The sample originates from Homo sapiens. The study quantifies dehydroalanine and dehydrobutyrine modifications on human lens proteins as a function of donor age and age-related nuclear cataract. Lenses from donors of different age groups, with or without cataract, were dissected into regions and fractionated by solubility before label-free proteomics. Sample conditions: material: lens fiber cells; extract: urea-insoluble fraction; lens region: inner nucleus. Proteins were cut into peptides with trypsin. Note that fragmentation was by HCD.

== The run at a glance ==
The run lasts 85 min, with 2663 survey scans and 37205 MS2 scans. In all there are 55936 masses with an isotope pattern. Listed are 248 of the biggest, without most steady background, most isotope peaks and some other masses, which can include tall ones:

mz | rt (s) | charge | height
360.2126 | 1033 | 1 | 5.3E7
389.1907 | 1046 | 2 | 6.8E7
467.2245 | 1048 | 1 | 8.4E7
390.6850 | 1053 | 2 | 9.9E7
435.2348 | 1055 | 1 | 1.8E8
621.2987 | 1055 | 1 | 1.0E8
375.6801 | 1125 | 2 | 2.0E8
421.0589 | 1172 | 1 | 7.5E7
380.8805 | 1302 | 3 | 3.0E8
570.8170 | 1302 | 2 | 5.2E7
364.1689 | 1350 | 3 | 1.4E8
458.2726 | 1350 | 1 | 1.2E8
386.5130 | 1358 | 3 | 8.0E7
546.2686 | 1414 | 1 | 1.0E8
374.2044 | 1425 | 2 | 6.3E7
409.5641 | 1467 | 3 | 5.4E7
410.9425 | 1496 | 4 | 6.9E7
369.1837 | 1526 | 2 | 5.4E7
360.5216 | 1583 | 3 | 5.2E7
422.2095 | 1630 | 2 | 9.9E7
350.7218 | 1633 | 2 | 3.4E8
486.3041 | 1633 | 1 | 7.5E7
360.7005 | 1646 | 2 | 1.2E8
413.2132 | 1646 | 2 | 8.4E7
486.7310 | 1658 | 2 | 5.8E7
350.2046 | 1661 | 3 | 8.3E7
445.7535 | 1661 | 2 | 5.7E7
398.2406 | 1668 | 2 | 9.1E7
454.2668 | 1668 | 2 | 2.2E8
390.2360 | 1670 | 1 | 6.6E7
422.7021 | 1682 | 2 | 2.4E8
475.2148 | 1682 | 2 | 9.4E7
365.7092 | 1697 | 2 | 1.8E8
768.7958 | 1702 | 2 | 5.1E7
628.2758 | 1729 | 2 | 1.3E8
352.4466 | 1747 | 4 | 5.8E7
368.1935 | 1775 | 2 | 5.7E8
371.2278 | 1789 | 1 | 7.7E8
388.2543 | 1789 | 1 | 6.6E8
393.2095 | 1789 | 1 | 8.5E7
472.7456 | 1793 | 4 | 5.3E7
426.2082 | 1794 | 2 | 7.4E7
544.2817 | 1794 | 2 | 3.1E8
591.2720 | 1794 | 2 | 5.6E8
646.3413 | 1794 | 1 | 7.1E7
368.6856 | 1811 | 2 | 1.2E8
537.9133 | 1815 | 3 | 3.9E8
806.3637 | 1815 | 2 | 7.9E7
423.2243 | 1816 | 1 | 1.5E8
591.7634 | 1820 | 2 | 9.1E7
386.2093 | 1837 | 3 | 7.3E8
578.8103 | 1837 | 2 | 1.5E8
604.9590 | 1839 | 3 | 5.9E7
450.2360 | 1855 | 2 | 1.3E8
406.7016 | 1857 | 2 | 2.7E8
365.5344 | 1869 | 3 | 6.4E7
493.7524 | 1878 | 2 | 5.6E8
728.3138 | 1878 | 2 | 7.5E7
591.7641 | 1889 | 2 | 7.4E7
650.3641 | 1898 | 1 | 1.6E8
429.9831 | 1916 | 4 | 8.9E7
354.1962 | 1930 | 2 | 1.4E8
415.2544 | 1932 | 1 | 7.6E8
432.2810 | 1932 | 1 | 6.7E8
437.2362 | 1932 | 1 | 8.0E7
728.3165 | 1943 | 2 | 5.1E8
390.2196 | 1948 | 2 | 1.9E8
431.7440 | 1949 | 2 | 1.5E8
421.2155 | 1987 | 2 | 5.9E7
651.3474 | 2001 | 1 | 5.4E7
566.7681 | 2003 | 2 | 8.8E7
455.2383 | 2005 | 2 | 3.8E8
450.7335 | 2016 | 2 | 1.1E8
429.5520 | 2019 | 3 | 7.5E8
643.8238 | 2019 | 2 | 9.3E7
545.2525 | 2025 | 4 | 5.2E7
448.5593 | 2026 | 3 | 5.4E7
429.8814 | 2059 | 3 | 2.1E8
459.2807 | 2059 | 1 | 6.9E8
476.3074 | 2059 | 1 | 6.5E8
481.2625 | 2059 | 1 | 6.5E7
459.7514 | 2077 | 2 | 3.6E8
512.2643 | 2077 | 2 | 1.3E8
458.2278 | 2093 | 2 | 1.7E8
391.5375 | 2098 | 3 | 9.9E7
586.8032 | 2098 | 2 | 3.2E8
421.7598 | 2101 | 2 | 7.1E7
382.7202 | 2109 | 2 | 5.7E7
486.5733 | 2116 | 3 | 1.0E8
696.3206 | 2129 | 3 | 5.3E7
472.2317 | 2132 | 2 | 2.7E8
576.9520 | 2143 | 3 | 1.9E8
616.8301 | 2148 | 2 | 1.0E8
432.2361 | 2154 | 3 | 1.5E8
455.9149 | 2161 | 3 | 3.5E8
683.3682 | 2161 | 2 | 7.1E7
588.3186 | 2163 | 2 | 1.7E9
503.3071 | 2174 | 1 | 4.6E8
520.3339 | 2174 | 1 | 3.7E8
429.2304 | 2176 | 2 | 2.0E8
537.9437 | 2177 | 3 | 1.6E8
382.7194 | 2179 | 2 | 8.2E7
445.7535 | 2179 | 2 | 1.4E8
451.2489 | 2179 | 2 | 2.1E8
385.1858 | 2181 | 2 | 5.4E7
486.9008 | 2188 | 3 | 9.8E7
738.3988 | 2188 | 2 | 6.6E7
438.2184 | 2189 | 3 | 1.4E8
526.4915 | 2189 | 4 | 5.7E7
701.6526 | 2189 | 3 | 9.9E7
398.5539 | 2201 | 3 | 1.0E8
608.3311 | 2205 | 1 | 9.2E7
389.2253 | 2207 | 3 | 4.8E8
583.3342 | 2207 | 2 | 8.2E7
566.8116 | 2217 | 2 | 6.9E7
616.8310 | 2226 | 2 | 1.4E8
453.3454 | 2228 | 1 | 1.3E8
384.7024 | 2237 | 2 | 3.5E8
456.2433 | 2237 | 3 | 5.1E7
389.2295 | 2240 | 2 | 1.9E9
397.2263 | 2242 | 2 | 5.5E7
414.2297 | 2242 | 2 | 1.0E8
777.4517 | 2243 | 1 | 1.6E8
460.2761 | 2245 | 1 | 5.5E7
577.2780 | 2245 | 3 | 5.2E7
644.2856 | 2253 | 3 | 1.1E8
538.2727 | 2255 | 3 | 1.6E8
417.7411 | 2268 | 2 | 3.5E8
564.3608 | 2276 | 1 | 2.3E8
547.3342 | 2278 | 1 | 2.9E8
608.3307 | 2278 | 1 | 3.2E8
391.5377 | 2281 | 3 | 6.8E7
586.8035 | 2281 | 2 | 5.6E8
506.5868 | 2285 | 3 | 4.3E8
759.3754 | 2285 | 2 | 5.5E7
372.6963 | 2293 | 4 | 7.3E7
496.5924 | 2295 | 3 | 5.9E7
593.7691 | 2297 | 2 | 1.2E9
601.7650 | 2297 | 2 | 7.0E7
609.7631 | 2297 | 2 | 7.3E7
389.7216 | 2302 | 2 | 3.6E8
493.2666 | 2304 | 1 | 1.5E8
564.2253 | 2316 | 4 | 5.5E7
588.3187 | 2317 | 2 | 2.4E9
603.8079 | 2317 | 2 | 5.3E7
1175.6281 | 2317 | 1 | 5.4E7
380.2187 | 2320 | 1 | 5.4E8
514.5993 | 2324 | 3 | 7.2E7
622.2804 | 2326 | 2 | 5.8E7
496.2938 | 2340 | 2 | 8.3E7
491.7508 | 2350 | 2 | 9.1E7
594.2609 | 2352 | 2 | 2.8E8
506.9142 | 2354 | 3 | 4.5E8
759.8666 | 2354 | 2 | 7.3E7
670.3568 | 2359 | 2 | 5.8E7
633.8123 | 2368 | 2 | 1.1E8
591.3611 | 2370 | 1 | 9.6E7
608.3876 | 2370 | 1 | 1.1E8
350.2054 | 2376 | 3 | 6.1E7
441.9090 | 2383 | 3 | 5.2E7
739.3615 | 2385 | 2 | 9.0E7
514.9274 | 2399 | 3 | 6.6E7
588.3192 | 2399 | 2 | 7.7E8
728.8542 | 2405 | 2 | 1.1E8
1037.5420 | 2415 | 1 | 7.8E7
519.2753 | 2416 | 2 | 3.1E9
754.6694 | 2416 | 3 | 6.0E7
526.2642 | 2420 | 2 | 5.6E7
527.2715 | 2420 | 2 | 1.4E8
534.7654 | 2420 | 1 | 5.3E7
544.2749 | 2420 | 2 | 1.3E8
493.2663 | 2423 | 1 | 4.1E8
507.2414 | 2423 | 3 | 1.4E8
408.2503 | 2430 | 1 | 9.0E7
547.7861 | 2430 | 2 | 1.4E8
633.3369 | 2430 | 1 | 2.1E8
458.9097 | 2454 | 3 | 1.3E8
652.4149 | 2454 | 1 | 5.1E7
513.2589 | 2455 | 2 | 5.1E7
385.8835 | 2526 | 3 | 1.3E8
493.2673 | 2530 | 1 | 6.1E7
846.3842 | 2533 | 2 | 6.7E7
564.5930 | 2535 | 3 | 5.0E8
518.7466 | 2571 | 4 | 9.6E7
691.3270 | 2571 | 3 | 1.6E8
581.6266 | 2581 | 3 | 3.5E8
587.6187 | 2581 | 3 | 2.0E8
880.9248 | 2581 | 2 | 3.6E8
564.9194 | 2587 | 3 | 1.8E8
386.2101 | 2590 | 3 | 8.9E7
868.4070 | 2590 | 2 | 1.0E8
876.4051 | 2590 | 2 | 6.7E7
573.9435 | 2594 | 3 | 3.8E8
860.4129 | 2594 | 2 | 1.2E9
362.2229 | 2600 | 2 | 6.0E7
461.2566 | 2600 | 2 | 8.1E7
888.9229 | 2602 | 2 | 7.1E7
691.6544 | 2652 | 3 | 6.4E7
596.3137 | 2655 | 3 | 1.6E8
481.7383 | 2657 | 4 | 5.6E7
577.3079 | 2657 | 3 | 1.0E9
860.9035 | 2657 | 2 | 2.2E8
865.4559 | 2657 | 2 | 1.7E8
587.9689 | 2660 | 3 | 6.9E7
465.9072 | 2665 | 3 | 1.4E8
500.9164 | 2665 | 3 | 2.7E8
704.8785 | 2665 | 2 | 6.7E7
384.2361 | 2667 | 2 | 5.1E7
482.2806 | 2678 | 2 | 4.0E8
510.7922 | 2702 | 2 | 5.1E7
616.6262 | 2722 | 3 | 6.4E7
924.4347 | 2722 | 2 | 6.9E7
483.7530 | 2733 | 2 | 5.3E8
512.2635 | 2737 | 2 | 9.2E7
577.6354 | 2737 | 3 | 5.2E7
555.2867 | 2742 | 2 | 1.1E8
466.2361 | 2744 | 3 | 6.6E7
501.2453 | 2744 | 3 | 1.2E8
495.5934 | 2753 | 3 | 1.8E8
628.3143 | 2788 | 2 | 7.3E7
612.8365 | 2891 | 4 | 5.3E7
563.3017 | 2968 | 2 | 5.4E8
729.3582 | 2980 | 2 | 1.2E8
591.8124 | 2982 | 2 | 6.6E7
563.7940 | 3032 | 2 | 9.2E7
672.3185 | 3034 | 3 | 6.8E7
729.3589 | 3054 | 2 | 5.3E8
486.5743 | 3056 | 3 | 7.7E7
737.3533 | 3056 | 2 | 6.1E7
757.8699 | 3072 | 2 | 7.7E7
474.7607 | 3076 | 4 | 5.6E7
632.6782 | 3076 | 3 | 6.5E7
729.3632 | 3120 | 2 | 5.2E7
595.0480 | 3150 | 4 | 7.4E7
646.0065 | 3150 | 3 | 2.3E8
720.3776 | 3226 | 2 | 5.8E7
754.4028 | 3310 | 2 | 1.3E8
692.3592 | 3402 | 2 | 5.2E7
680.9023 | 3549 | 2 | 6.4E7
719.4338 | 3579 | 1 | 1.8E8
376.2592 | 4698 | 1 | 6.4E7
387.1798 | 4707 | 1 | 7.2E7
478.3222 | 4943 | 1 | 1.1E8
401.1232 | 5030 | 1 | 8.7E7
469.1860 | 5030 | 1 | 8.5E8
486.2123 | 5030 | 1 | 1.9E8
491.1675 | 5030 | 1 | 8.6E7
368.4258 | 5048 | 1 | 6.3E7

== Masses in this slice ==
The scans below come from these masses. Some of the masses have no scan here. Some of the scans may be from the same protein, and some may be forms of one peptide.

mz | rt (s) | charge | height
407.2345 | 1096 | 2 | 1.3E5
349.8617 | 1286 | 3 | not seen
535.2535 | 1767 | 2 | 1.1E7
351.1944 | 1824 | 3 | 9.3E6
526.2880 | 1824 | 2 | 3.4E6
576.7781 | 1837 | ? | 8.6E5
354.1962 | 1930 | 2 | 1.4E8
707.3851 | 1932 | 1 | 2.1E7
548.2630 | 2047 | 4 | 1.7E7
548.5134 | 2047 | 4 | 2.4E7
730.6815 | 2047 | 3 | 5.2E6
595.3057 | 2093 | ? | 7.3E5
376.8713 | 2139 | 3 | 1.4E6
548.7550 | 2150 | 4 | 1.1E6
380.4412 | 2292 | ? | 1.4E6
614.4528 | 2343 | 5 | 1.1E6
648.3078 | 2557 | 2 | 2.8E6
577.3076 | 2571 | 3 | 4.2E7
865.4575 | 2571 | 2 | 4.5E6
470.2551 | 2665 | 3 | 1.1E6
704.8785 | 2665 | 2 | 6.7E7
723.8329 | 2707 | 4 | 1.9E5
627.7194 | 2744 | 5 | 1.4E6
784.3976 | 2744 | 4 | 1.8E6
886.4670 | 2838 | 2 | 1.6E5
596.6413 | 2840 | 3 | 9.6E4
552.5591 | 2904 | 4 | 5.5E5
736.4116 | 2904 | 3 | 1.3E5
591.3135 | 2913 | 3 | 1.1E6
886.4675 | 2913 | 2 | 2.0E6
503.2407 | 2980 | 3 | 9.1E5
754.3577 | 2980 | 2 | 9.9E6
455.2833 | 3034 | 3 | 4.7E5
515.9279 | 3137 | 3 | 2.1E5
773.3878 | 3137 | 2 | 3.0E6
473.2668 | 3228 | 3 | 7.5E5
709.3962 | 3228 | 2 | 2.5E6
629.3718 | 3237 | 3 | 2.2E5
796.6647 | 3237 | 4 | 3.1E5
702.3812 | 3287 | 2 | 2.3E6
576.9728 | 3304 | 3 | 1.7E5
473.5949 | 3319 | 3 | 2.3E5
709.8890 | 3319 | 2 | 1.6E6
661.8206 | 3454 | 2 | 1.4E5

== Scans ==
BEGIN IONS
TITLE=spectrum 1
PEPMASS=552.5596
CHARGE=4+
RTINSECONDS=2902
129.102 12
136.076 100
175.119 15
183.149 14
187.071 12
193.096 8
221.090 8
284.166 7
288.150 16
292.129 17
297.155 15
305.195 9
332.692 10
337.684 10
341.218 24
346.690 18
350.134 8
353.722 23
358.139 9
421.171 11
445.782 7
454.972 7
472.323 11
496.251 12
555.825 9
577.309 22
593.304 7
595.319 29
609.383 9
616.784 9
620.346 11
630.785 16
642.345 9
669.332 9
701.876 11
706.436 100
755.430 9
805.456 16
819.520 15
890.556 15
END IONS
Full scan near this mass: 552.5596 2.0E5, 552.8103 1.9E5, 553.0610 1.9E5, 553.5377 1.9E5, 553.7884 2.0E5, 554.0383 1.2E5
Rank 1: GVTHTVPIYEGYALPHAILR 99%
Identified fragments: Imm-Y at 136.076, y6 at 706.436, b6 at 595.319, y6(2+) at 353.722, b6-H2O at 577.309, b7(2+) at 346.690, int(GYA) at 292.129, b8 at 805.456, y7 at 819.520, y8 at 890.556, y1 at 175.119, int(EG) at 187.071, a2 at 129.102, b5 at 496.251, y12(2+) at 701.876, y11(2+) at 620.346, int(EGYA) at 421.171, y4 at 472.323, b7-H2O(2+) at 337.684, y10(2+) at 555.825, y5 at 609.383, y5(2+) at 305.195, int(GY-CO) at 193.096, int(YEG) at 350.134, int(GY) at 221.090, y8(2+) at 445.782

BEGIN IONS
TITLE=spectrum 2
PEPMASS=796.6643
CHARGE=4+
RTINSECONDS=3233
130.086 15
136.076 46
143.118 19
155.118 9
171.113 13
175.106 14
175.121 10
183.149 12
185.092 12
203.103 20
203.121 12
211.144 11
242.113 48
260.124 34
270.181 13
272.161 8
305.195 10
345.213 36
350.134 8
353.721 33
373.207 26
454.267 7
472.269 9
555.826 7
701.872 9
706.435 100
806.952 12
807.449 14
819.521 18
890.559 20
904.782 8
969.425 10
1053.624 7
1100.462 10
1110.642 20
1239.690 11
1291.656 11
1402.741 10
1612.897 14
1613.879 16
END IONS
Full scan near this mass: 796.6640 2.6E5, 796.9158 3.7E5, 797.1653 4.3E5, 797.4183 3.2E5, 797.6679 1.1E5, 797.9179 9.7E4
Relative to scan 1, the neutral mass is about 976.42 Da heavier. Shared peaks include scan 1's y1, y5(2+), y6, y6(2+), y7, y8, y10(2+) and y12(2+).
Rank 1: TTGIVMDSGDGVTHTVPIYEGYALPHAILR 99%
Identified fragments: y6 at 706.435, b3-H2O at 242.113, Imm-Y at 136.076, y6-NH3(2+) at 345.213, b3 at 260.124, y6(2+) at 353.721, b4 at 373.207, b2 at 203.103, y10 at 1110.642, y8 at 890.559, int(GI-CO) at 143.118, y7 at 819.521, y14(2+) 13C at 807.449, y14 at 1612.897, a2 at 175.106, int(GIV) at 270.181, int(GI) at 171.113, b2-H2O at 185.092, y14(2+) at 806.952, int(PI-CO) at 183.149, int(PI) at 211.144, y11 at 1239.690, y12 at 1402.741, y5(2+) at 305.195, y1 at 175.121, y12(2+) at 701.872, b5 at 472.269, int(YEG) at 350.134, int(TGI) at 272.161, b26(3+) at 904.782, b5-H2O at 454.267, y9 at 1053.624, y10(2+) at 555.826

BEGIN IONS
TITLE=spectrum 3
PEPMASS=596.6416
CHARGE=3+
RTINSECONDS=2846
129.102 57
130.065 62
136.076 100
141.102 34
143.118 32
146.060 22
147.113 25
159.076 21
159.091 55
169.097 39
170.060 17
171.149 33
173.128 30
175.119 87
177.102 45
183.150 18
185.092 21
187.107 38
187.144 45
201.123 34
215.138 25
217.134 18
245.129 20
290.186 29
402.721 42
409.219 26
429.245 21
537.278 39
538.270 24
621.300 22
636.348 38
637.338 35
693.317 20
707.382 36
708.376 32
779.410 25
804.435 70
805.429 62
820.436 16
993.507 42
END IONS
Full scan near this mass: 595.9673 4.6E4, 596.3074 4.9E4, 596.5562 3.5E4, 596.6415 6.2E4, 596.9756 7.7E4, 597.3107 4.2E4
Rank 1: K[Carboxymethyl]PIDWGAASPAVQSFR 35%
Identified fragments: y1 at 175.119, y7 at 804.435, Imm-W at 159.091, y7(2+) at 402.721, y4 at 537.278, y5 at 636.348, y6 at 707.382, y3 at 409.219

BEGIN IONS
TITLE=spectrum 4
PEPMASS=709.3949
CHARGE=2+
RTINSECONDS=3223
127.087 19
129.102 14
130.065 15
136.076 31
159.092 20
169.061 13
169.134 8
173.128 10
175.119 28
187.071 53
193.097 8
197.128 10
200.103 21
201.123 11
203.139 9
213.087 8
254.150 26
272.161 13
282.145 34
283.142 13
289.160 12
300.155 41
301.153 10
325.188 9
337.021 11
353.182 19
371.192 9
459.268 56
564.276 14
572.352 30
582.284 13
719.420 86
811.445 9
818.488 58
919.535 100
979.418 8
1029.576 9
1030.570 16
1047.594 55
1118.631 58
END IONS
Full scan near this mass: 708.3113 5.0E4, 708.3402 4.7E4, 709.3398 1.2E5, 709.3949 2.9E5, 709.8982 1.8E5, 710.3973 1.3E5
Rank 1: EGIAQTVFLGLNR 99%
Identified fragments: y8 at 919.535, y6 at 719.420, y7 at 818.488, y10 at 1118.631, y4 at 459.268, y9 at 1047.594, b2 at 187.071, b3 at 300.155, b3-H2O at 282.145, y5 at 572.352, y1 at 175.119, int(AQ) at 200.103, b4-H2O at 353.182, y9-NH3 at 1030.570, int(AQT-H2O) at 283.142, b2-H2O at 169.061, b6-H2O at 582.284, a3 at 272.161, y2 at 289.160, int(TV) at 201.123, int(AQT) at 301.153, int(TV-CO) at 173.128, y9-H2O at 1029.576, b4 at 371.192

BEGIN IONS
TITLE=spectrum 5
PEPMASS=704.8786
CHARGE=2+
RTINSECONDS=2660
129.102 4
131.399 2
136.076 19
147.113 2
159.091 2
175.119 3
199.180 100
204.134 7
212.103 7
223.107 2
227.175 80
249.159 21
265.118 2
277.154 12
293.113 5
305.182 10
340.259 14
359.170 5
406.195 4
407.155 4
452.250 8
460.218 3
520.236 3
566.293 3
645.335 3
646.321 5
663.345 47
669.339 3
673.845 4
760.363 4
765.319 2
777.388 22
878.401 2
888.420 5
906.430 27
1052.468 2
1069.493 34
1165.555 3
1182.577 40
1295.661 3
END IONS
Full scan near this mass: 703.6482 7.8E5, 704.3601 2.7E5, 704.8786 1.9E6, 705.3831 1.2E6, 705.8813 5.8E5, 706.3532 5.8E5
Rank 1: IILYENPNFTGK 99%
Identified fragments: a2 at 199.180, b2 at 227.175, y6 at 663.345, y10 at 1182.577, y9 at 1069.493, y8 at 906.430, y7 at 777.388, int(LY-CO) at 249.159, Imm-Y at 136.076, b3 at 340.259, int(LY) at 277.154, y3 at 305.182, y4 at 452.250, int(NP) at 212.103, y2 at 204.134, int(YE) at 293.113, y6-NH3 at 646.321, y8-H2O at 888.420, int(PNF) at 359.170, int(LYE) at 406.195, y1-H2O at 129.102, y7-NH3 at 760.363, int(YEN) at 407.155, int(PNFT) at 460.218, y6-H2O at 645.335, y5 at 566.293, y11 at 1295.661, y10-NH3 at 1165.555, int(LYEN) at 520.236, int(YE-CO) at 265.118, y1 at 147.113, y9-NH3 at 1052.468

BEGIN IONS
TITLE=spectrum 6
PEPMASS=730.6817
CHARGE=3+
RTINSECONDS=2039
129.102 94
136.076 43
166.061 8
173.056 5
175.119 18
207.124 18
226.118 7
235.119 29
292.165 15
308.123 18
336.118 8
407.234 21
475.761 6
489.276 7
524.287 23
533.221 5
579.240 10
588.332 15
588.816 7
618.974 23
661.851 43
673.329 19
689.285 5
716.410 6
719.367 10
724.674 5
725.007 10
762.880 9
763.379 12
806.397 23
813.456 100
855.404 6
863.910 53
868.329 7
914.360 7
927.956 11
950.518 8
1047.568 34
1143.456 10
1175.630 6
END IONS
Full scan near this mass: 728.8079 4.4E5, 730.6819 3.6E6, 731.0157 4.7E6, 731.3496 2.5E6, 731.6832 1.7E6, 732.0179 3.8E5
Rank 1: GDYKDSSDFGAPHPQVQSVR 99%
Identified fragments: y7 at 813.456, y16(2+) at 863.910, Imm-Y at 136.076, y12(2+) at 661.851, y9 at 1047.568, int(PH) at 235.119, y17(3+) at 618.974, y9(2+) at 524.287, y15(2+) at 806.397, y7(2+) at 407.234, y18(3+) at 673.329, y1 at 175.119, a3 at 308.123, int(PH-CO) at 207.124, int(YK) at 292.165, y14(2+) 13C at 763.379, y17(2+) at 927.956, y13(2+) at 719.367, b11 at 1143.456, precursor-NH3(3+) at 725.007, b5 at 579.240, y14(2+) at 762.880, y8 at 950.518, b3 at 336.118, b8 at 868.329, y4 at 489.276, int(PQ) at 226.118, y8(2+) at 475.761, y16-NH3(2+) at 855.404, y6 at 716.410, y11 at 1175.630, b13(2+) at 689.285, precursor-H2O(3+) at 724.674, b2 at 173.056

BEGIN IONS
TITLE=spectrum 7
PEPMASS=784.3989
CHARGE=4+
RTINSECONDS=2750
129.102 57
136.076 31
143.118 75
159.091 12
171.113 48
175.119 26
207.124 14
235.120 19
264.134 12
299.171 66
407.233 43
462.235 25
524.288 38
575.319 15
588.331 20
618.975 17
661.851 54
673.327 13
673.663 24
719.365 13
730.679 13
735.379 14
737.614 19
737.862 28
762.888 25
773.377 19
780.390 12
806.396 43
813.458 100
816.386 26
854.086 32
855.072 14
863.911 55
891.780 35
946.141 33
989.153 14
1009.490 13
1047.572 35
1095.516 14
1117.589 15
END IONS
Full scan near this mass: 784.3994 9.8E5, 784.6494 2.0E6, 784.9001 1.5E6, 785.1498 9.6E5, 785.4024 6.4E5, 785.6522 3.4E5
Against scan 6, this peptide measures about 944.54 Da heavier. The peaks in common include scan 6's y9(2+), y12(2+), y13(2+), y14(2+), y15(2+), y16(2+), y17(3+) and y18(3+). Shifted by that mass: scan 6's b2 to 1117.589 (b10 here).
Rank 1: GLQYLLEKGDYKDSSDFGAPHPQVQSVR 99%
Identified fragments: y7 at 813.458, a2 at 143.118, b3 at 299.171, y16(2+) at 863.911, y12(2+) at 661.851, b2 at 171.113, y15(2+) at 806.396, y7(2+) at 407.233, y9(2+) at 524.288, y24(3+) at 891.780, y9 at 1047.572, y25(3+) at 946.141, y23(3+) at 854.086, Imm-Y at 136.076, y1 at 175.119, y22(3+) at 816.386, y14(2+) at 762.888, b4 at 462.235, y18(3+) 13C at 673.663, int(PH) at 235.120, y21(3+) at 773.377, y17(3+) at 618.975, b10 at 1117.589, b5 at 575.319, int(PH-CO) at 207.124, y20(2+) at 1095.516, y18(2+) at 1009.490, y20(3+) at 730.679, y18(3+) at 673.327, y13(2+) at 719.365

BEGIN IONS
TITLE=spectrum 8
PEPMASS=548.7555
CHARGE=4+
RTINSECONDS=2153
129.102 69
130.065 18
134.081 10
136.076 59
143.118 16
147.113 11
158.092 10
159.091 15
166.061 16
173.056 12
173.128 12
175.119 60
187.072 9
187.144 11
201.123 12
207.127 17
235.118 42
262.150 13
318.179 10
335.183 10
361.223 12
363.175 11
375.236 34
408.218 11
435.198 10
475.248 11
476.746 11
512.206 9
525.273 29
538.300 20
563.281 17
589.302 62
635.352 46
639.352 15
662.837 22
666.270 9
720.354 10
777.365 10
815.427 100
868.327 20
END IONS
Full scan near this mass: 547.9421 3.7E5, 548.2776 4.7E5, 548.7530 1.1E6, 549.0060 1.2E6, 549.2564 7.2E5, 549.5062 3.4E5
Against scan 6, the neutral mass is about 1.97 Da heavier. Recurring here: that scan's b2, b8 and y1. Shifted by that mass, divided by the ion's charge: that scan's y7 to 815.427, y7(2+) to 408.218, y8(2+) to 476.746, y9(2+) to 525.273, y12(2+) to 662.837.
Rank 1: GDYKDSSDFGAPHPQ[Deamidated]VQ[Deamidated]SVR 95%
Identified fragments: y7 at 815.427, y11(2+) at 589.302, y1 at 175.119, Imm-Y at 136.076, int(PH) at 235.118, y9(2+) at 525.273, y12(2+) at 662.837, b8 at 868.327, y3 at 361.223, b2 at 173.056, y7(2+) at 408.218, int(GAPH) at 363.175, y8(2+) at 476.746, y13(2+) at 720.354, y1-NH3 at 158.092, b6 at 666.270

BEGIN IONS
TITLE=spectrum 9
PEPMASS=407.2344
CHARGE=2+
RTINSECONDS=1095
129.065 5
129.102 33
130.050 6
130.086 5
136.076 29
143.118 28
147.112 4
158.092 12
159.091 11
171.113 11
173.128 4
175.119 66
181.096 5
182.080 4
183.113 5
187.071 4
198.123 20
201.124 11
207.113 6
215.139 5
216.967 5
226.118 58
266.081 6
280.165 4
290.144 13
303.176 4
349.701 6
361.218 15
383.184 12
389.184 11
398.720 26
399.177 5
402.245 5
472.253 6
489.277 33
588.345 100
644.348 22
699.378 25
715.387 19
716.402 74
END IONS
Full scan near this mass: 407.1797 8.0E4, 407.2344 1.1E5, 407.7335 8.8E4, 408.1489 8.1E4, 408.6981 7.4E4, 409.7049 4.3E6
Relative to scan 6, this peptide measures about 1376.57 Da lighter. The peaks in common include that scan's y1, y4 and y6.
Rank 1: PQVQSVR 99%
Identified fragments: y5 at 588.345, y6 at 716.402, y1 at 175.119, b2 at 226.118, y4 at 489.277, precursor-NH3(2+) at 398.720, y6-NH3 at 699.378, a2 at 198.123, y3 at 361.218, y1-NH3 at 158.092, y4-NH3 at 472.253, y6-H2O(2+) at 349.701

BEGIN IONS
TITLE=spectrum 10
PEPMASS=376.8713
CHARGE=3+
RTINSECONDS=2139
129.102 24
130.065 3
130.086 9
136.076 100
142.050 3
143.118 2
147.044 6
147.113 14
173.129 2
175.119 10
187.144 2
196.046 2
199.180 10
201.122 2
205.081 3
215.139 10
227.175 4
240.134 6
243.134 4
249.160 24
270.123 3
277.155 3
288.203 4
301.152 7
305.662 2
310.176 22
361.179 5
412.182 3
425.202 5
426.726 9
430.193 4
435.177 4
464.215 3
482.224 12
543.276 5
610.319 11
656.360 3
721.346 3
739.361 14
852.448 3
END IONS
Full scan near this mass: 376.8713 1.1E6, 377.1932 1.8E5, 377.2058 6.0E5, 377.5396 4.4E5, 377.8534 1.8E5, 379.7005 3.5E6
Rank 1: YLLEKGDYK 99%
Identified fragments: Imm-Y at 136.076, a2 at 249.160, y1-H2O at 129.102, y2 at 310.176, y6 at 739.361, y1 at 147.113, y4 at 482.224, y5 at 610.319, int(LL-CO) at 199.180, int(LE-CO) at 215.139, y7(2+) at 426.726, y1-NH3 at 130.086, int(KGD) at 301.152, y6-H2O(2+) at 361.179, y3 at 425.202, int(LL) at 227.175, int(LE) at 243.134, int(EKGD) at 430.193, y6-H2O at 721.346, b2 at 277.155, y7 at 852.448, y4-H2O at 464.215, y5(2+) at 305.662

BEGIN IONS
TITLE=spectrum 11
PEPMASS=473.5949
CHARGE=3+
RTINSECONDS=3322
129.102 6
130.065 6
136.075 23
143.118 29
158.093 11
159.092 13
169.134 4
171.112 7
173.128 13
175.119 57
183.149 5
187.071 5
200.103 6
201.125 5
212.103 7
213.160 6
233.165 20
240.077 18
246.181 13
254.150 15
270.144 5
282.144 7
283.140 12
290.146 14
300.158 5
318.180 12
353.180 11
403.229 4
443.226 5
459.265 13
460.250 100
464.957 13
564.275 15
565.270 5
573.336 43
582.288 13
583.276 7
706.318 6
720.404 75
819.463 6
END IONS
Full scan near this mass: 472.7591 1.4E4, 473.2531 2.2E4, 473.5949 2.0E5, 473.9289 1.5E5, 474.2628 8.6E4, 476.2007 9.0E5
Relative to scan 4, this peptide measures about 0.99 Da heavier. Recurring here: scan 4's b2, b3 and y1. Shifted by that mass: scan 4's y2 to 290.146, y4 to 460.250, y5 to 573.336, y6 to 720.404, y7 to 819.463.
Rank 1: EGIAQTVFLGLN[Deamidated]R 99%
Identified fragments: y4 at 460.250, y6 at 720.404, y1 at 175.119, y5 at 573.336, int(GI-CO) at 143.118, y2 at 290.146, b6-H2O at 582.288, int(TV-CO) at 173.128, int(FLG) at 318.180, y1-NH3 at 158.093, b4-H2O at 353.180, b3-H2O at 282.144, int(GI) at 171.112, b6-NH3 at 583.276, int(AQ) at 200.103, y7 at 819.463, y4-NH3 at 443.226, b3 at 300.158, b2 at 187.071, int(TV) at 201.125, y3 at 403.229

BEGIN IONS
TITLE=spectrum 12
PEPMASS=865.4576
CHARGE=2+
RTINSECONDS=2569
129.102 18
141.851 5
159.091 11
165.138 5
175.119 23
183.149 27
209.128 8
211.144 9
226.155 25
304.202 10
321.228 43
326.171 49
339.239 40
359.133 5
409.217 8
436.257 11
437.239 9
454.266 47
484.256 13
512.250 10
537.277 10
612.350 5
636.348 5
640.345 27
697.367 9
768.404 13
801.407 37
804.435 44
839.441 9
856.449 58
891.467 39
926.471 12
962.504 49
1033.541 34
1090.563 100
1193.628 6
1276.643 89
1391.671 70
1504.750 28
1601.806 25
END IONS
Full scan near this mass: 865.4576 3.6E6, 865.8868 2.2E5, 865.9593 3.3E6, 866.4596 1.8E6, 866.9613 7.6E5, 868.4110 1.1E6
Rank 1: KPIDWGAASPAVQSFR 99%
Identified fragments: y11 at 1090.563, y12 at 1276.643, y13 at 1391.671, precursor-H2O(2+) at 856.449, y9 at 962.504, int(PID) at 326.171, b4 at 454.266, y7 at 804.435, b3-H2O at 321.228, b3 at 339.239, y8 at 891.467, y15(2+) at 801.407, y10 at 1033.541, y14 at 1504.750, b5 at 640.345, int(PI-CO) at 183.149, b2 at 226.155, y15 at 1601.806, y1 at 175.119, b7 at 768.404, b9 at 926.471, b4-H2O at 436.257, Imm-W at 159.091, int(PIDW) at 512.250, y4 at 537.277, b4-NH3 at 437.239, b8 at 839.441, int(PI) at 211.144, b6 at 697.367, y3 at 409.217, b2-NH3 at 209.128, b12 at 1193.628, int(DWG) at 359.133, a5 at 612.350, y5 at 636.348

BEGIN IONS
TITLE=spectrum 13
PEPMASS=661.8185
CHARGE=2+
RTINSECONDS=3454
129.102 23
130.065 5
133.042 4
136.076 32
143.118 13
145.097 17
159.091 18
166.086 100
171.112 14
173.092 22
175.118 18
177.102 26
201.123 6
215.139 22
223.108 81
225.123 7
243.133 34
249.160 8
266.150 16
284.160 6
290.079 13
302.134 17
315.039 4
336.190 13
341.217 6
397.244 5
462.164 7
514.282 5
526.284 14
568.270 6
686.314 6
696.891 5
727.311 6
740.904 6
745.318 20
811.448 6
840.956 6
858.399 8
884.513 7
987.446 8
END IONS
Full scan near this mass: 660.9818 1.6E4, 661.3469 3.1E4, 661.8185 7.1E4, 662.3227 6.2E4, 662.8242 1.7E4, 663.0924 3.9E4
Rank 1: unassigned

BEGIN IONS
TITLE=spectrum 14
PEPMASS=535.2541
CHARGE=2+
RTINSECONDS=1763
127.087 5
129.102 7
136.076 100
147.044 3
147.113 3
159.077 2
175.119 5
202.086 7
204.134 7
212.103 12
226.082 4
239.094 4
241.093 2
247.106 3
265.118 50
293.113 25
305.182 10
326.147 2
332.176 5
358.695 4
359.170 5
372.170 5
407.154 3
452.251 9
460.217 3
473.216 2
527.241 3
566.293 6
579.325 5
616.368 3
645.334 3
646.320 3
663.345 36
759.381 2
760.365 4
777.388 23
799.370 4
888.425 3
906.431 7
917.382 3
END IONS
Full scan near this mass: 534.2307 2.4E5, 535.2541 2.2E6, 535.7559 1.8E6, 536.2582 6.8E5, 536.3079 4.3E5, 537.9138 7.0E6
Compared with scan 5, the neutral mass is about 339.25 Da lighter. Recurring here: scan 5's y1, y2, y3, y4, y5, y6, y7 and y8.
Rank 1: YENPNFTGK 99%
Identified fragments: Imm-Y at 136.076, a2 at 265.118, y6 at 663.345, b2 at 293.113, y7 at 777.388, int(NP) at 212.103, y3 at 305.182, y4 at 452.251, y2 at 204.134, y1-H2O at 129.102, y8 at 906.431, y5 at 566.293, y6(2+) at 332.176, int(PNF) at 359.170, y7-NH3 at 760.365, y1 at 147.113, int(PNFT) at 460.217, b3 at 407.154, y6-H2O at 645.334, y6-NH3 at 646.320, y8-H2O at 888.425, int(TG) at 159.077, int(NPNF) at 473.216, y7-H2O at 759.381, int(NPN) at 326.147

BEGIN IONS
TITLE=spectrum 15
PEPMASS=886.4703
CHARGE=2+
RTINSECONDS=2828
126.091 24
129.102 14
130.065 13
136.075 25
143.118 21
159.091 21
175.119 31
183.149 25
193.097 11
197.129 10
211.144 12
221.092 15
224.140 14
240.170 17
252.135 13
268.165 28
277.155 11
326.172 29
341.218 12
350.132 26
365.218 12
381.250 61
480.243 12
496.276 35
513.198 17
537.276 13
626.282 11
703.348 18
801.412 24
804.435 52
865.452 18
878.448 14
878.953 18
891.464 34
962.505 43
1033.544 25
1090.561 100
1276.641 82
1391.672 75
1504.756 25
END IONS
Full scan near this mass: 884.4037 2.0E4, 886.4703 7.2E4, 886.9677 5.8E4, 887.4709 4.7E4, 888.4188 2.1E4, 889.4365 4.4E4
Against scan 12, this peptide measures about 42.03 Da heavier. The peaks in common include scan 12's y8, y9, y10, y11, y12, y13, y14 and y15(2+).
Rank 1: K[Acetyl]PIDWGAASPAVQSFR 90%
Identified fragments: y11 at 1090.561, y12 at 1276.641, y13 at 1391.672, b3 at 381.250, y7 at 804.435, y9 at 962.505, b4 at 496.276, y8 at 891.464, y1 at 175.119, int(PID) at 326.172, b2 at 268.165, int(PI-CO) at 183.149, y10 at 1033.544, y14 at 1504.756, Imm-K(ac)-NH3 at 126.091, y15(2+) at 801.412, Imm-W at 159.091, a1 at 143.118, a2 at 240.170, y4 at 537.276, int(PI) at 211.144

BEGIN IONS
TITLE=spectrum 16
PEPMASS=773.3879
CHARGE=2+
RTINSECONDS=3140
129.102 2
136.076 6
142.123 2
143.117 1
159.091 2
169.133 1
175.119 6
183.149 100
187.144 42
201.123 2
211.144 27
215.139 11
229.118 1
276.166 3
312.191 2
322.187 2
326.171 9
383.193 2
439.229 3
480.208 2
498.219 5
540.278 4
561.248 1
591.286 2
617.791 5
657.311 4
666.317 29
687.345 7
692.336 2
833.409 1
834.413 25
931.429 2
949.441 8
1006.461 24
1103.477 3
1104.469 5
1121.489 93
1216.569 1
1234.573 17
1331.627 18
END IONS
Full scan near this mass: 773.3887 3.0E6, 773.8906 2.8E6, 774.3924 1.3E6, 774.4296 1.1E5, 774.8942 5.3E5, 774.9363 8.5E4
Rank 1: TIPIDGN[Deamidated]FFTYTR 99%
Identified fragments: int(IP-CO) at 183.149, y9 at 1121.489, a2 at 187.144, y11(2+) at 666.317, int(IP) at 211.144, y6 at 834.413, y8 at 1006.461, y11 at 1331.627, y10 at 1234.573, b2 at 215.139, int(PID) at 326.171, y7 at 949.441, y5 at 687.345, y1 at 175.119, Imm-Y at 136.076, int(PIDGN[Deamidated]) at 498.219, y10(2+) at 617.791, y9-NH3 at 1104.469, y4 at 540.278, y11-H2O(2+) at 657.311, y9-H2O at 1103.477, y2 at 276.166, y3 at 439.229, int(ID-CO) at 201.123, int(PIDG) at 383.193, b3 at 312.191, y7-H2O at 931.429, y10-H2O at 1216.569, y9(2+) at 561.248, int(ID) at 229.118

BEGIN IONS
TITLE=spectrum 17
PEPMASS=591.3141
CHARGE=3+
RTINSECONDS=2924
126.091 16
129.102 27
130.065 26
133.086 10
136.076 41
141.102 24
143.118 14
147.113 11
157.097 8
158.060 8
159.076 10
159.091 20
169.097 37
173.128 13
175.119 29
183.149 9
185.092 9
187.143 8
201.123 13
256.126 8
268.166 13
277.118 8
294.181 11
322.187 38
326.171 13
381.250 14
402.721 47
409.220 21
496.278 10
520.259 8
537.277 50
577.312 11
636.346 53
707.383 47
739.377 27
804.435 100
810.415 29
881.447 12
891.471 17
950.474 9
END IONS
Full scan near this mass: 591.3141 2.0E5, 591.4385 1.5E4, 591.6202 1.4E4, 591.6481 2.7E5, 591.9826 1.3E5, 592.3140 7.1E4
Rank 1: [Acetyl]-KPIDWGAASPAVQSFR 40%; or K[Acetyl]PIDWGAASPAVQSFR 30%
These differ only in where the modification sits.
Identified fragments, taking the likeliest candidate: y7 at 804.435, y5 at 636.346, y4 at 537.277, y6 at 707.383, y7(2+) at 402.721, y2 at 322.187, int(PA) at 169.097, b7 at 810.415, y1 at 175.119, b6 at 739.377, int(PA-CO) at 141.102, y3 at 409.220, Imm-W at 159.091, y8 at 891.471, b3 at 381.250, a1 at 143.118, int(PID) at 326.171, b2 at 268.166, b8 at 881.447, b4 at 496.278, int(AS) at 159.076, b9-H2O at 950.474, int(SP) at 185.092, int(SP-CO) at 157.097

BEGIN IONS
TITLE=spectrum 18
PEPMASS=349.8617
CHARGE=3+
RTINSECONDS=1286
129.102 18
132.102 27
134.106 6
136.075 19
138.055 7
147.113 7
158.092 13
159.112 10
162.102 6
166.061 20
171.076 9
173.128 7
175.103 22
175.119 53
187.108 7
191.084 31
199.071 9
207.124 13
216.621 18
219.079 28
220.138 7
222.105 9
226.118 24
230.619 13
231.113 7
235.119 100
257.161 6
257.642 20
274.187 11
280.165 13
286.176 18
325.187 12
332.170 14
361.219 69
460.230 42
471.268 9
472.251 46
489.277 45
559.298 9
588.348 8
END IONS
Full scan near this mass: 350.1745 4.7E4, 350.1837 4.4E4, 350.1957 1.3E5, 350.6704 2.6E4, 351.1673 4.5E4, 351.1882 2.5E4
Compared with scan 9, this peptide measures about 234.11 Da heavier. Shared peaks include that scan's y1, y3, y4 and y5. Shifted by that mass: that scan's b2 to 460.230 (b4 here).
Rank 1: PHPQVQSVR 99%
Identified fragments: b2 at 235.119, y3 at 361.219, y1 at 175.119, y4-NH3 at 472.251, y4 at 489.277, b4 at 460.230, int(PQ) at 226.118, b3 at 332.170, y1-NH3 at 158.092, a2 at 207.124, b4(2+) at 230.619, int(PQV) at 325.187, y2 at 274.187, int(SV-CO) at 159.112, b5 at 559.298, y4-H2O at 471.268, b4-NH3(2+) at 222.105, y5 at 588.348, int(SV) at 187.108, y2-NH3 at 257.161

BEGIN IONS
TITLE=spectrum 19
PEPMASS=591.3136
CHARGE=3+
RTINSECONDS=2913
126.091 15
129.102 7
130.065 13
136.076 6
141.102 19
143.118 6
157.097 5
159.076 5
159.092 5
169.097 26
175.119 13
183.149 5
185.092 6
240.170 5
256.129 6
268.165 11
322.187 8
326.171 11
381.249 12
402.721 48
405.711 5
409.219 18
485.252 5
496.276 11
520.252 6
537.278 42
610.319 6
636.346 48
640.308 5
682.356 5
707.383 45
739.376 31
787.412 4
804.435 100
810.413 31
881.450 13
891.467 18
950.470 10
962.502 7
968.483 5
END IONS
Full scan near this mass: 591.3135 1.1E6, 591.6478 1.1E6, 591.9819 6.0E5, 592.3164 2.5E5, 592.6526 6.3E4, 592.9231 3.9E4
Same neutral mass as scan 15, in a different charge state. A modification may sit on another residue here, which would move the fragments between the two sites. Recurring here: that scan's b2, b3, b4, y1, y4, y7, y8 and y9.
Rank 1: [Acetyl]-KPIDWGAASPAVQSFR 70%
Identified fragments: y7 at 804.435, y5 at 636.346, y7(2+) at 402.721, y6 at 707.383, y4 at 537.278, b7 at 810.413, b6 at 739.376, int(PA) at 169.097, int(PA-CO) at 141.102, y3 at 409.219, y8 at 891.467, y1 at 175.119, b8 at 881.450, b3 at 381.249, b2 at 268.165, b4 at 496.276, int(PID) at 326.171, b9-H2O at 950.470, y2 at 322.187, y9 at 962.502, int(ASP) at 256.129, y4-NH3 at 520.252, a1 at 143.118, int(SP) at 185.092, b9 at 968.483, int(AS) at 159.076, int(SP-CO) at 157.097, b7(2+) at 405.711, Imm-W at 159.092, b5 at 682.356, int(PIDWGA) at 640.308, a2 at 240.170, y7-NH3 at 787.412

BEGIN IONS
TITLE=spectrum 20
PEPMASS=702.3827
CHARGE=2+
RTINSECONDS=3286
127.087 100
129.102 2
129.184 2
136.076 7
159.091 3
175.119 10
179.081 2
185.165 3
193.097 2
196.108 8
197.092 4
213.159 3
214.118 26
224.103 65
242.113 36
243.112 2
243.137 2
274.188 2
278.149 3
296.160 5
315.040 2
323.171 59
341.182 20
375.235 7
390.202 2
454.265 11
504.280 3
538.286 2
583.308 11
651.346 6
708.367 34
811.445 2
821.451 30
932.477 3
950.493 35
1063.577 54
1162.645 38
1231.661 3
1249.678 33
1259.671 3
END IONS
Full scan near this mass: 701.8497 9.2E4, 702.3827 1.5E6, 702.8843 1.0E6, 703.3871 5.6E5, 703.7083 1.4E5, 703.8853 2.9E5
Rank 1: [Carbamidomethyl]-SPVLEKSSM[Oxidation]PKK 30%
Identified fragments: b2-H2O at 224.103, b3-H2O at 323.171, y9 at 1063.577, y10 at 1162.645, b2 at 242.113, y8 at 950.493, y7 at 821.451, a2 at 214.118, b3 at 341.182, b4 at 454.265, b5 at 583.308, int(VL) at 213.159, y8-H2O at 932.477, int(VL-CO) at 185.165, y1-H2O at 129.102

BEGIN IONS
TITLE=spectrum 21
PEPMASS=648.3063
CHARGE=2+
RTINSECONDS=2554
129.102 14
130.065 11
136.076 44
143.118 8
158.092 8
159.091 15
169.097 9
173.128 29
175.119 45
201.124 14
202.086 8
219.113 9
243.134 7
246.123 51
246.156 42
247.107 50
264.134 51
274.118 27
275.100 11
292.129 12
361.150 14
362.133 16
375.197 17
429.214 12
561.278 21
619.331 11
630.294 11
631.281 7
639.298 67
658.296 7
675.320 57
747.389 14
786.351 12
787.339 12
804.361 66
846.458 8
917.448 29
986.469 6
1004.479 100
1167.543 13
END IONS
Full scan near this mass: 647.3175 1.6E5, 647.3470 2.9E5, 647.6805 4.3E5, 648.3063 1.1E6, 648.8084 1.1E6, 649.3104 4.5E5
Rank 1: QYSLQ[Deamidated]NWEAR 99%
Identified fragments: y8 at 1004.479, precursor-H2O(2+) at 639.298, y6 at 804.361, y5 at 675.320, a2 at 264.134, y1 at 175.119, Imm-Y at 136.076, y2 at 246.156, int(SL-CO) at 173.128, y7 at 917.448, b2-H2O at 274.118, y4 at 561.278, y3 at 375.197, b3-NH3 at 362.133, Imm-W at 159.091, int(SL) at 201.124, b3-H2O at 361.150, y9 at 1167.543, b2 at 292.129, y6-H2O at 786.351, y6-NH3 at 787.339, b2-NH3 at 275.100, y1-NH3 at 158.092, int(LQ[Deamidated]) at 243.134, y5-NH3 at 658.296, y8-H2O at 986.469

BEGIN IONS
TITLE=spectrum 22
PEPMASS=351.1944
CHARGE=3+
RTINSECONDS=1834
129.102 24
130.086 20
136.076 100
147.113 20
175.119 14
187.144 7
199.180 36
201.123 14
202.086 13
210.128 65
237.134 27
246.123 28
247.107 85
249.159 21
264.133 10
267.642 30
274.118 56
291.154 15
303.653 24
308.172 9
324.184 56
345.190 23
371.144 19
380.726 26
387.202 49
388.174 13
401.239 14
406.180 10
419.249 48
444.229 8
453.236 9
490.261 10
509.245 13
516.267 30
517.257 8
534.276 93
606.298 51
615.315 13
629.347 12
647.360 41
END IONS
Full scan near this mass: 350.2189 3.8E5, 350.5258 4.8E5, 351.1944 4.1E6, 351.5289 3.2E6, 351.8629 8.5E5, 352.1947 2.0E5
Rank 1: YQLIMEVR 85%
Identified fragments: Imm-Y at 136.076, y4 at 534.276, y5(2+) at 324.184, b2-H2O at 274.118, b3-H2O at 387.202, y5 at 647.360, y4(2+) at 267.642, y4-H2O at 516.267, y6(2+) at 380.726, precursor-H2O(3+) at 345.190, y1 at 175.119, y5-H2O at 629.347, a2 at 264.133

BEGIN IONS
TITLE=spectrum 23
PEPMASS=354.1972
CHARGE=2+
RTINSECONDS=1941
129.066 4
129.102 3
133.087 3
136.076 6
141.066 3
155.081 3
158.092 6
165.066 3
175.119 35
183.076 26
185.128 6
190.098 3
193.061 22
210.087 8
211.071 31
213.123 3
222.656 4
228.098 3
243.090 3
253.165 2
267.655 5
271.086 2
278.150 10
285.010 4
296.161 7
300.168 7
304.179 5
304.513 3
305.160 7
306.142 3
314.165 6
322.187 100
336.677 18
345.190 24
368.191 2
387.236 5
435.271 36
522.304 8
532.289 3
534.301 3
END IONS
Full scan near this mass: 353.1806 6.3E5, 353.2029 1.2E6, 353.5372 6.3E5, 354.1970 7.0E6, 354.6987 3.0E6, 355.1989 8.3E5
Rank 1: AGGTVFR 90%
Identified fragments: y2 at 322.187, y1 at 175.119, precursor-H2O(2+) at 345.190, y4 at 522.304, y2-NH3 at 305.160, a3 at 158.092, y2-H2O at 304.179, b2 at 129.066, b5-H2O at 368.191

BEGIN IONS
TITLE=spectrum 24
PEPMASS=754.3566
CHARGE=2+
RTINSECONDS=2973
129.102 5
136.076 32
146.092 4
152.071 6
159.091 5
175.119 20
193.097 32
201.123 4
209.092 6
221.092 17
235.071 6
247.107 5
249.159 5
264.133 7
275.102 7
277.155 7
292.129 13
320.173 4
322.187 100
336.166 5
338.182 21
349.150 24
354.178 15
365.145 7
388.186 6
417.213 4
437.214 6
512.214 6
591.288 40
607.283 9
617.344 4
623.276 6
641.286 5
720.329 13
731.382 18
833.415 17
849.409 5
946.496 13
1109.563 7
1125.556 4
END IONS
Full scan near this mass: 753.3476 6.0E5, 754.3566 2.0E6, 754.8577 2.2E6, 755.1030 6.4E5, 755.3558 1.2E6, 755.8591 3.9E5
Rank 1: GYAGYFDLWPYR 99%
Identified fragments: Imm-Y at 136.076, a2 at 193.097, b4 at 349.150, y2 at 338.182, y1 at 175.119, b2 at 221.092, b3 at 292.129, a3 at 264.133, b5 at 512.214, Imm-W at 159.091, y2-H2O at 320.173

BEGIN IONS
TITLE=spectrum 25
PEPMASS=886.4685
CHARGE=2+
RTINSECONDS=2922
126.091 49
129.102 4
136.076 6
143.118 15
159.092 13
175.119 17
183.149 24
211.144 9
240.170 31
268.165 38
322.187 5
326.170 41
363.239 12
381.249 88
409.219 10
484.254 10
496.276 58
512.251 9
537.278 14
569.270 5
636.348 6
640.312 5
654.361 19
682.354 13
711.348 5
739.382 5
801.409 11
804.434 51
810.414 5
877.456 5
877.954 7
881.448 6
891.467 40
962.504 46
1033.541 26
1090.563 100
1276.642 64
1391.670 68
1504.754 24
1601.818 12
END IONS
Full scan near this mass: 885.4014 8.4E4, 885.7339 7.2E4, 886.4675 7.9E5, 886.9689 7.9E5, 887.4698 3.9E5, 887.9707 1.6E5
Same precursor as scan 15, but 2 min later. The peaks in common include that scan's y8, y9, y10, y11, y12, y13, y14 and y15(2+).
Rank 1: K[Acetyl]PIDWGAASPAVQSFR 85%; or [Acetyl]-KPIDWGAASPAVQSFR 5%
These differ only in where the modification sits.
Identified fragments, taking the likeliest candidate: y11 at 1090.563, b3 at 381.249, y13 at 1391.670, y12 at 1276.642, b4 at 496.276, y7 at 804.434, Imm-K(ac)-NH3 at 126.091, y9 at 962.504, int(PID) at 326.170, y8 at 891.467, b2 at 268.165, a2 at 240.170, y10 at 1033.541, y14 at 1504.754, int(PI-CO) at 183.149, a5 at 654.361, y1 at 175.119, a1 at 143.118, y4 at 537.278, Imm-W at 159.092, b5 at 682.354, b3-H2O at 363.239, y15 at 1601.818, y15(2+) at 801.409, y3 at 409.219, int(PI) at 211.144, int(PIDW) at 512.251, precursor-NH3(2+) at 877.954, y5 at 636.348, b8 at 881.448, b7 at 810.414, y2 at 322.187, precursor-H2O(2+) at 877.456, b6 at 739.382, int(PIDWG) at 569.270, int(PIDWGA) at 640.312

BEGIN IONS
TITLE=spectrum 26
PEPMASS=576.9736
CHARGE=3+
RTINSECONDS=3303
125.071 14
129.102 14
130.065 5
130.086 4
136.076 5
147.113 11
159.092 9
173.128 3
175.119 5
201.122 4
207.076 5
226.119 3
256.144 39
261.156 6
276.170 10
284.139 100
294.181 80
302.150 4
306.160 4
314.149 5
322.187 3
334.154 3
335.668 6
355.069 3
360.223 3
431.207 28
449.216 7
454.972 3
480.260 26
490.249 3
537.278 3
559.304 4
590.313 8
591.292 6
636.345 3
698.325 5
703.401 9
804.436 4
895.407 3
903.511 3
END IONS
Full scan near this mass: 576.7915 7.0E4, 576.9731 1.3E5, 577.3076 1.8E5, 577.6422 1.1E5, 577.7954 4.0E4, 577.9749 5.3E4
Rank 1: DIHQGFQSLLTEVNK 90%
Identified fragments: y1-H2O at 129.102, y1 at 147.113, y6 at 703.401, y5 at 590.313, y2 at 261.156, b6 at 698.325, a2 at 201.122, y1-NH3 at 130.086, y3 at 360.223, b8-H2O at 895.407, y8 at 903.511

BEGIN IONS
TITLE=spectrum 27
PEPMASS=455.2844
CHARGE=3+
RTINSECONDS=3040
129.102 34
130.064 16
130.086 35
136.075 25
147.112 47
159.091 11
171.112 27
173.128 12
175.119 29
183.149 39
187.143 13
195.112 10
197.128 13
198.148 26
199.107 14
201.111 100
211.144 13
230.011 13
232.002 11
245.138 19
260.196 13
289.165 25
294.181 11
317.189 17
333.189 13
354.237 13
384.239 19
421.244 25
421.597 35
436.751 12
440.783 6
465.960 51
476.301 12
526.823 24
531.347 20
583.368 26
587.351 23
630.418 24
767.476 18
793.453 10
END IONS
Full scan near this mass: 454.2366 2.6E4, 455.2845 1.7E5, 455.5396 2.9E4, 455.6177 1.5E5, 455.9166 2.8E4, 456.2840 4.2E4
Rank 1: TPLTALHVASLIK 99%
Identified fragments: y1 at 147.112, y1-NH3 at 130.086, y12(3+) at 421.597, y1-H2O at 129.102, a2 at 171.112, y11(2+) at 583.368, y10(2+) at 526.823, y6 at 630.418, y5 at 531.347, y7(2+) at 384.239, y7 at 767.476, b2 at 199.107, y2 at 260.196, y3(2+) at 187.143, y9(2+) at 476.301, b3-H2O at 294.181, y8(2+) at 440.783

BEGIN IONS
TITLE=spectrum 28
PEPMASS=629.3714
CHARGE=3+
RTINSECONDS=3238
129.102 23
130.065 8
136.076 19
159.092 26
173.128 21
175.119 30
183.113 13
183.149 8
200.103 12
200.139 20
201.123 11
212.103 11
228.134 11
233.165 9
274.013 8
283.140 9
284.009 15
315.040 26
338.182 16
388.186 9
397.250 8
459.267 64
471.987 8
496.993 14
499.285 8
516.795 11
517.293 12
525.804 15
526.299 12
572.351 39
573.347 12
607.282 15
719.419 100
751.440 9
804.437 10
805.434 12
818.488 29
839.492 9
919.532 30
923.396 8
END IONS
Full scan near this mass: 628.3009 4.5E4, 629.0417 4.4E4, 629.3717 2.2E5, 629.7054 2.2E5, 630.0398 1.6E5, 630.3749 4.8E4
Compared with scan 4, this peptide measures about 468.32 Da heavier. Shared peaks include scan 4's y1, y4, y5, y6, y7 and y8. Moved by the same mass: scan 4's b4 to 839.492 (b8 here).
Rank 1: QVLKEGIAQTVFLGLNR 99%
Identified fragments: y6 at 719.419, y4 at 459.267, y5 at 572.351, y1 at 175.119, y8 at 919.532, y7 at 818.488, int(TV-CO) at 173.128, a2 at 200.139, b10-H2O(2+) at 525.804, int(TV-H2O) at 183.113, int(AQ) at 200.103, int(TV) at 201.123, b2 at 228.134, b8 at 839.492, b7-NH3 at 751.440

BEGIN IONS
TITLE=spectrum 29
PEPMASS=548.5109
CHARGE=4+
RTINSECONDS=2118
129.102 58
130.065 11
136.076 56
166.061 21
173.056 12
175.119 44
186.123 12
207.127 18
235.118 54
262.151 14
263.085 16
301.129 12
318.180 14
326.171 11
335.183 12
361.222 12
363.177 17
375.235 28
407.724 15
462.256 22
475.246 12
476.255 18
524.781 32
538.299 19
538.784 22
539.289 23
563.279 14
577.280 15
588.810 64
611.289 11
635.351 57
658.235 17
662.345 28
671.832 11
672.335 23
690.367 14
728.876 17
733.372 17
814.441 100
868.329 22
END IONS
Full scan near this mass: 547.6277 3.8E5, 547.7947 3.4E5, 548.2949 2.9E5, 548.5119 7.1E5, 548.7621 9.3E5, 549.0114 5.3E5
Compared with scan 8, the neutral mass is about 0.98 Da lighter. Recurring here: that scan's b2, b8, y1 and y3. Moved by the same mass, divided by the ion's charge: scan 8's y7 to 814.441, y7(2+) to 407.724, y8(2+) to 476.255, y9(2+) to 524.781, y11(2+) to 588.810.
Rank 1: GDYKDSSDFGAPHPQVQ[Deamidated]SVR 50%; or GDYKDSSDFGAPHPQ[Deamidated]VQSVR 35%
These differ only in where the modification sits.
Identified fragments, taking the likeliest candidate: y7 at 814.441, y11(2+) at 588.810, Imm-Y at 136.076, int(PH) at 235.118, y1 at 175.119, y9(2+) at 524.781, y12(2+) at 662.345, b8 at 868.329, y8(2+) at 476.255, int(HPQ) at 363.177, y7(2+) at 407.724, y3 at 361.222, b2 at 173.056

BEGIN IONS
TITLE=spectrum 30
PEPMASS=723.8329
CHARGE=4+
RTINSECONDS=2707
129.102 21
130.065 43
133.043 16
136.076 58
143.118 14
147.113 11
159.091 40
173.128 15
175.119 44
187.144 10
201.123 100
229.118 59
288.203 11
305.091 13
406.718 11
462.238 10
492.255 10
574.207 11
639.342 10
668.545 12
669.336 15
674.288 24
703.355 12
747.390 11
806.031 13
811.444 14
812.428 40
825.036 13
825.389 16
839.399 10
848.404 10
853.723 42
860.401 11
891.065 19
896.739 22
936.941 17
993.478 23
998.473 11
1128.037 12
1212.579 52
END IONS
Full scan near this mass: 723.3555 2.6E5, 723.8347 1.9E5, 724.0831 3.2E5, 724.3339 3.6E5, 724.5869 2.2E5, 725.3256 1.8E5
Rank 1: no peptide assigned

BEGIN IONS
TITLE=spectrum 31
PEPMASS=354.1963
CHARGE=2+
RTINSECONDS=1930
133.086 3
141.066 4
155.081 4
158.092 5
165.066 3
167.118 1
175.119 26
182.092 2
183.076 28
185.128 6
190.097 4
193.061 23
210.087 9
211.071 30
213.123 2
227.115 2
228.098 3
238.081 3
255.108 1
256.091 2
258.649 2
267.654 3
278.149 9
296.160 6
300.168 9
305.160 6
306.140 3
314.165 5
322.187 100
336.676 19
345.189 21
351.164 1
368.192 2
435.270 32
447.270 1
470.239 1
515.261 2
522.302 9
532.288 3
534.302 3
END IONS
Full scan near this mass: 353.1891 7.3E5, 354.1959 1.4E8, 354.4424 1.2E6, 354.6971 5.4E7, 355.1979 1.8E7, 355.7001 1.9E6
Same precursor as scan 23 and at about the same time. Recurring here: scan 23's y1, y2 and y4.
Rank 1: AGGTVFR 90%
Identified fragments: y2 at 322.187, y1 at 175.119, precursor-H2O(2+) at 345.189, y4 at 522.302, y2-NH3 at 305.160, a3 at 158.092, b6-H2O at 515.261, b5-H2O at 368.192

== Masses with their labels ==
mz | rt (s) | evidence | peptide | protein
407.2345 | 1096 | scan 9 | PQVQSVR | CRYBB2
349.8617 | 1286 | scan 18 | PHPQVQSVR | CRYBB2
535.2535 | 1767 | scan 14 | YENPNFTGK | CRYBB2
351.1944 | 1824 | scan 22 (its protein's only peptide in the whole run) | YQLIMEVR | DSC1, a contaminant (rests on one peptide)
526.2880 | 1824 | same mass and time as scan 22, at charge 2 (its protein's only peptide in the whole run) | YQLIMEVR | DSC1, a contaminant (rests on one peptide)
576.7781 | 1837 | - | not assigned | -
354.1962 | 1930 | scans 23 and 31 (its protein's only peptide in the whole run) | AGGTVFR | ADAMTSL4 (rests on one peptide)
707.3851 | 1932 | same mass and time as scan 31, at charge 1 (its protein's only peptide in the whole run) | AGGTVFR | ADAMTSL4 (rests on one peptide)
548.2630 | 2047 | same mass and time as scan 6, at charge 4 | GDYKDSSDFGAPHPQVQSVR | CRYBB2
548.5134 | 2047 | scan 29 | GDYKDSSDFGAPHPQVQ[Deamidated]SVR (site uncertain) | CRYBB2
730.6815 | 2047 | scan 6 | GDYKDSSDFGAPHPQVQSVR | CRYBB2
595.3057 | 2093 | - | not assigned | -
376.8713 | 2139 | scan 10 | YLLEKGDYK | CRYBB2
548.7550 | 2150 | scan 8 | GDYKDSSDFGAPHPQ[Deamidated]VQ[Deamidated]SVR | CRYBB2
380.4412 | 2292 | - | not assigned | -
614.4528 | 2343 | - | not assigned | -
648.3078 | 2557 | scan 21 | QYSLQ[Deamidated]NWEAR | GSS
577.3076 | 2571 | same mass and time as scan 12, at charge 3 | KPIDWGAASPAVQSFR | CRYGS
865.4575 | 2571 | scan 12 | KPIDWGAASPAVQSFR | CRYGS
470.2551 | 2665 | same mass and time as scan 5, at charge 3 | IILYENPNFTGK | CRYBB2
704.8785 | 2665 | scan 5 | IILYENPNFTGK | CRYBB2
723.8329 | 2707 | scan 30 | not assigned | -
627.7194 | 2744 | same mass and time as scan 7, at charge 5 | GLQYLLEKGDYKDSSDFGAPHPQVQSVR | CRYBB2
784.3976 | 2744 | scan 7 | GLQYLLEKGDYKDSSDFGAPHPQVQSVR | CRYBB2
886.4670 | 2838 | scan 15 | K[Acetyl]PIDWGAASPAVQSFR | CRYGS
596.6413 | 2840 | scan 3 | K[Carboxymethyl]PIDWGAASPAVQSFR (only a guess) | CRYGS, if the peptide is right
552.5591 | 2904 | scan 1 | GVTHTVPIYEGYALPHAILR | ACTG1 (or a close relative)
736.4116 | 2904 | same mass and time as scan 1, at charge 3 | GVTHTVPIYEGYALPHAILR | ACTG1 (or a close relative)
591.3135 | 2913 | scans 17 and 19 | [Acetyl]-KPIDWGAASPAVQSFR (uncertain) | CRYGS, if the peptide is right
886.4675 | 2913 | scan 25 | K[Acetyl]PIDWGAASPAVQSFR (site uncertain) | CRYGS
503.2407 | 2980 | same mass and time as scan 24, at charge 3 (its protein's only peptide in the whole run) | GYAGYFDLWPYR | RBMXL3 (rests on one peptide)
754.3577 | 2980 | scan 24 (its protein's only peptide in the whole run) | GYAGYFDLWPYR | RBMXL3 (rests on one peptide)
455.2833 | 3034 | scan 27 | TPLTALHVASLIK | ALDH1A1
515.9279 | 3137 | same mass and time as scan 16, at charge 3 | TIPIDGN[Deamidated]FFTYTR | ALDH1A1
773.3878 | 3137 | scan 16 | TIPIDGN[Deamidated]FFTYTR | ALDH1A1
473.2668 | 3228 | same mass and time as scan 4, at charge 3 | EGIAQTVFLGLNR | GSS
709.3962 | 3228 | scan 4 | EGIAQTVFLGLNR | GSS
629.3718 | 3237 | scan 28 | QVLKEGIAQTVFLGLNR | GSS
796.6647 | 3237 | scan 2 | TTGIVMDSGDGVTHTVPIYEGYALPHAILR | ACTG1 (or a close relative)
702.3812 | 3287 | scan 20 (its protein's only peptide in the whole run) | [Carbamidomethyl]-SPVLEKSSM[Oxidation]PKK (only a guess) | LAD1, if the peptide is right (rests on one peptide)
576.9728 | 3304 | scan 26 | DIHQGFQSLLTEVNK | SERPINB6
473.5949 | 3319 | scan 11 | EGIAQTVFLGLN[Deamidated]R | GSS
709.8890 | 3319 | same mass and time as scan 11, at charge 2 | EGIAQTVFLGLN[Deamidated]R | GSS
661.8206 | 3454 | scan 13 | not assigned | -

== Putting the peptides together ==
- Scans 1 and 2: 2 peptides of Actin, cytoplasmic 2 (ACTG1, P63261). These scans cover residues 148-177 of its 375 residues. Each could also come from a close relative.
- Scans 4, 11, 21 and 28: 3 peptides of Glutathione synthetase (GSS, P48637). These scans cover residues 109-125 and 274-283 of its 474 residues.
- Scans 5, 6, 7, 8, 9, 10, 14, 18 and 29: 7 peptides of Beta-crystallin B2 (CRYBB2, P43320). These scans cover residues 109-120 and 161-188 of its 205 residues.
- Scans 16 and 27: 2 peptides of Aldehyde dehydrogenase 1A1 (ALDH1A1, P00352). These scans cover residues 144-156 and 198-210 of its 501 residues.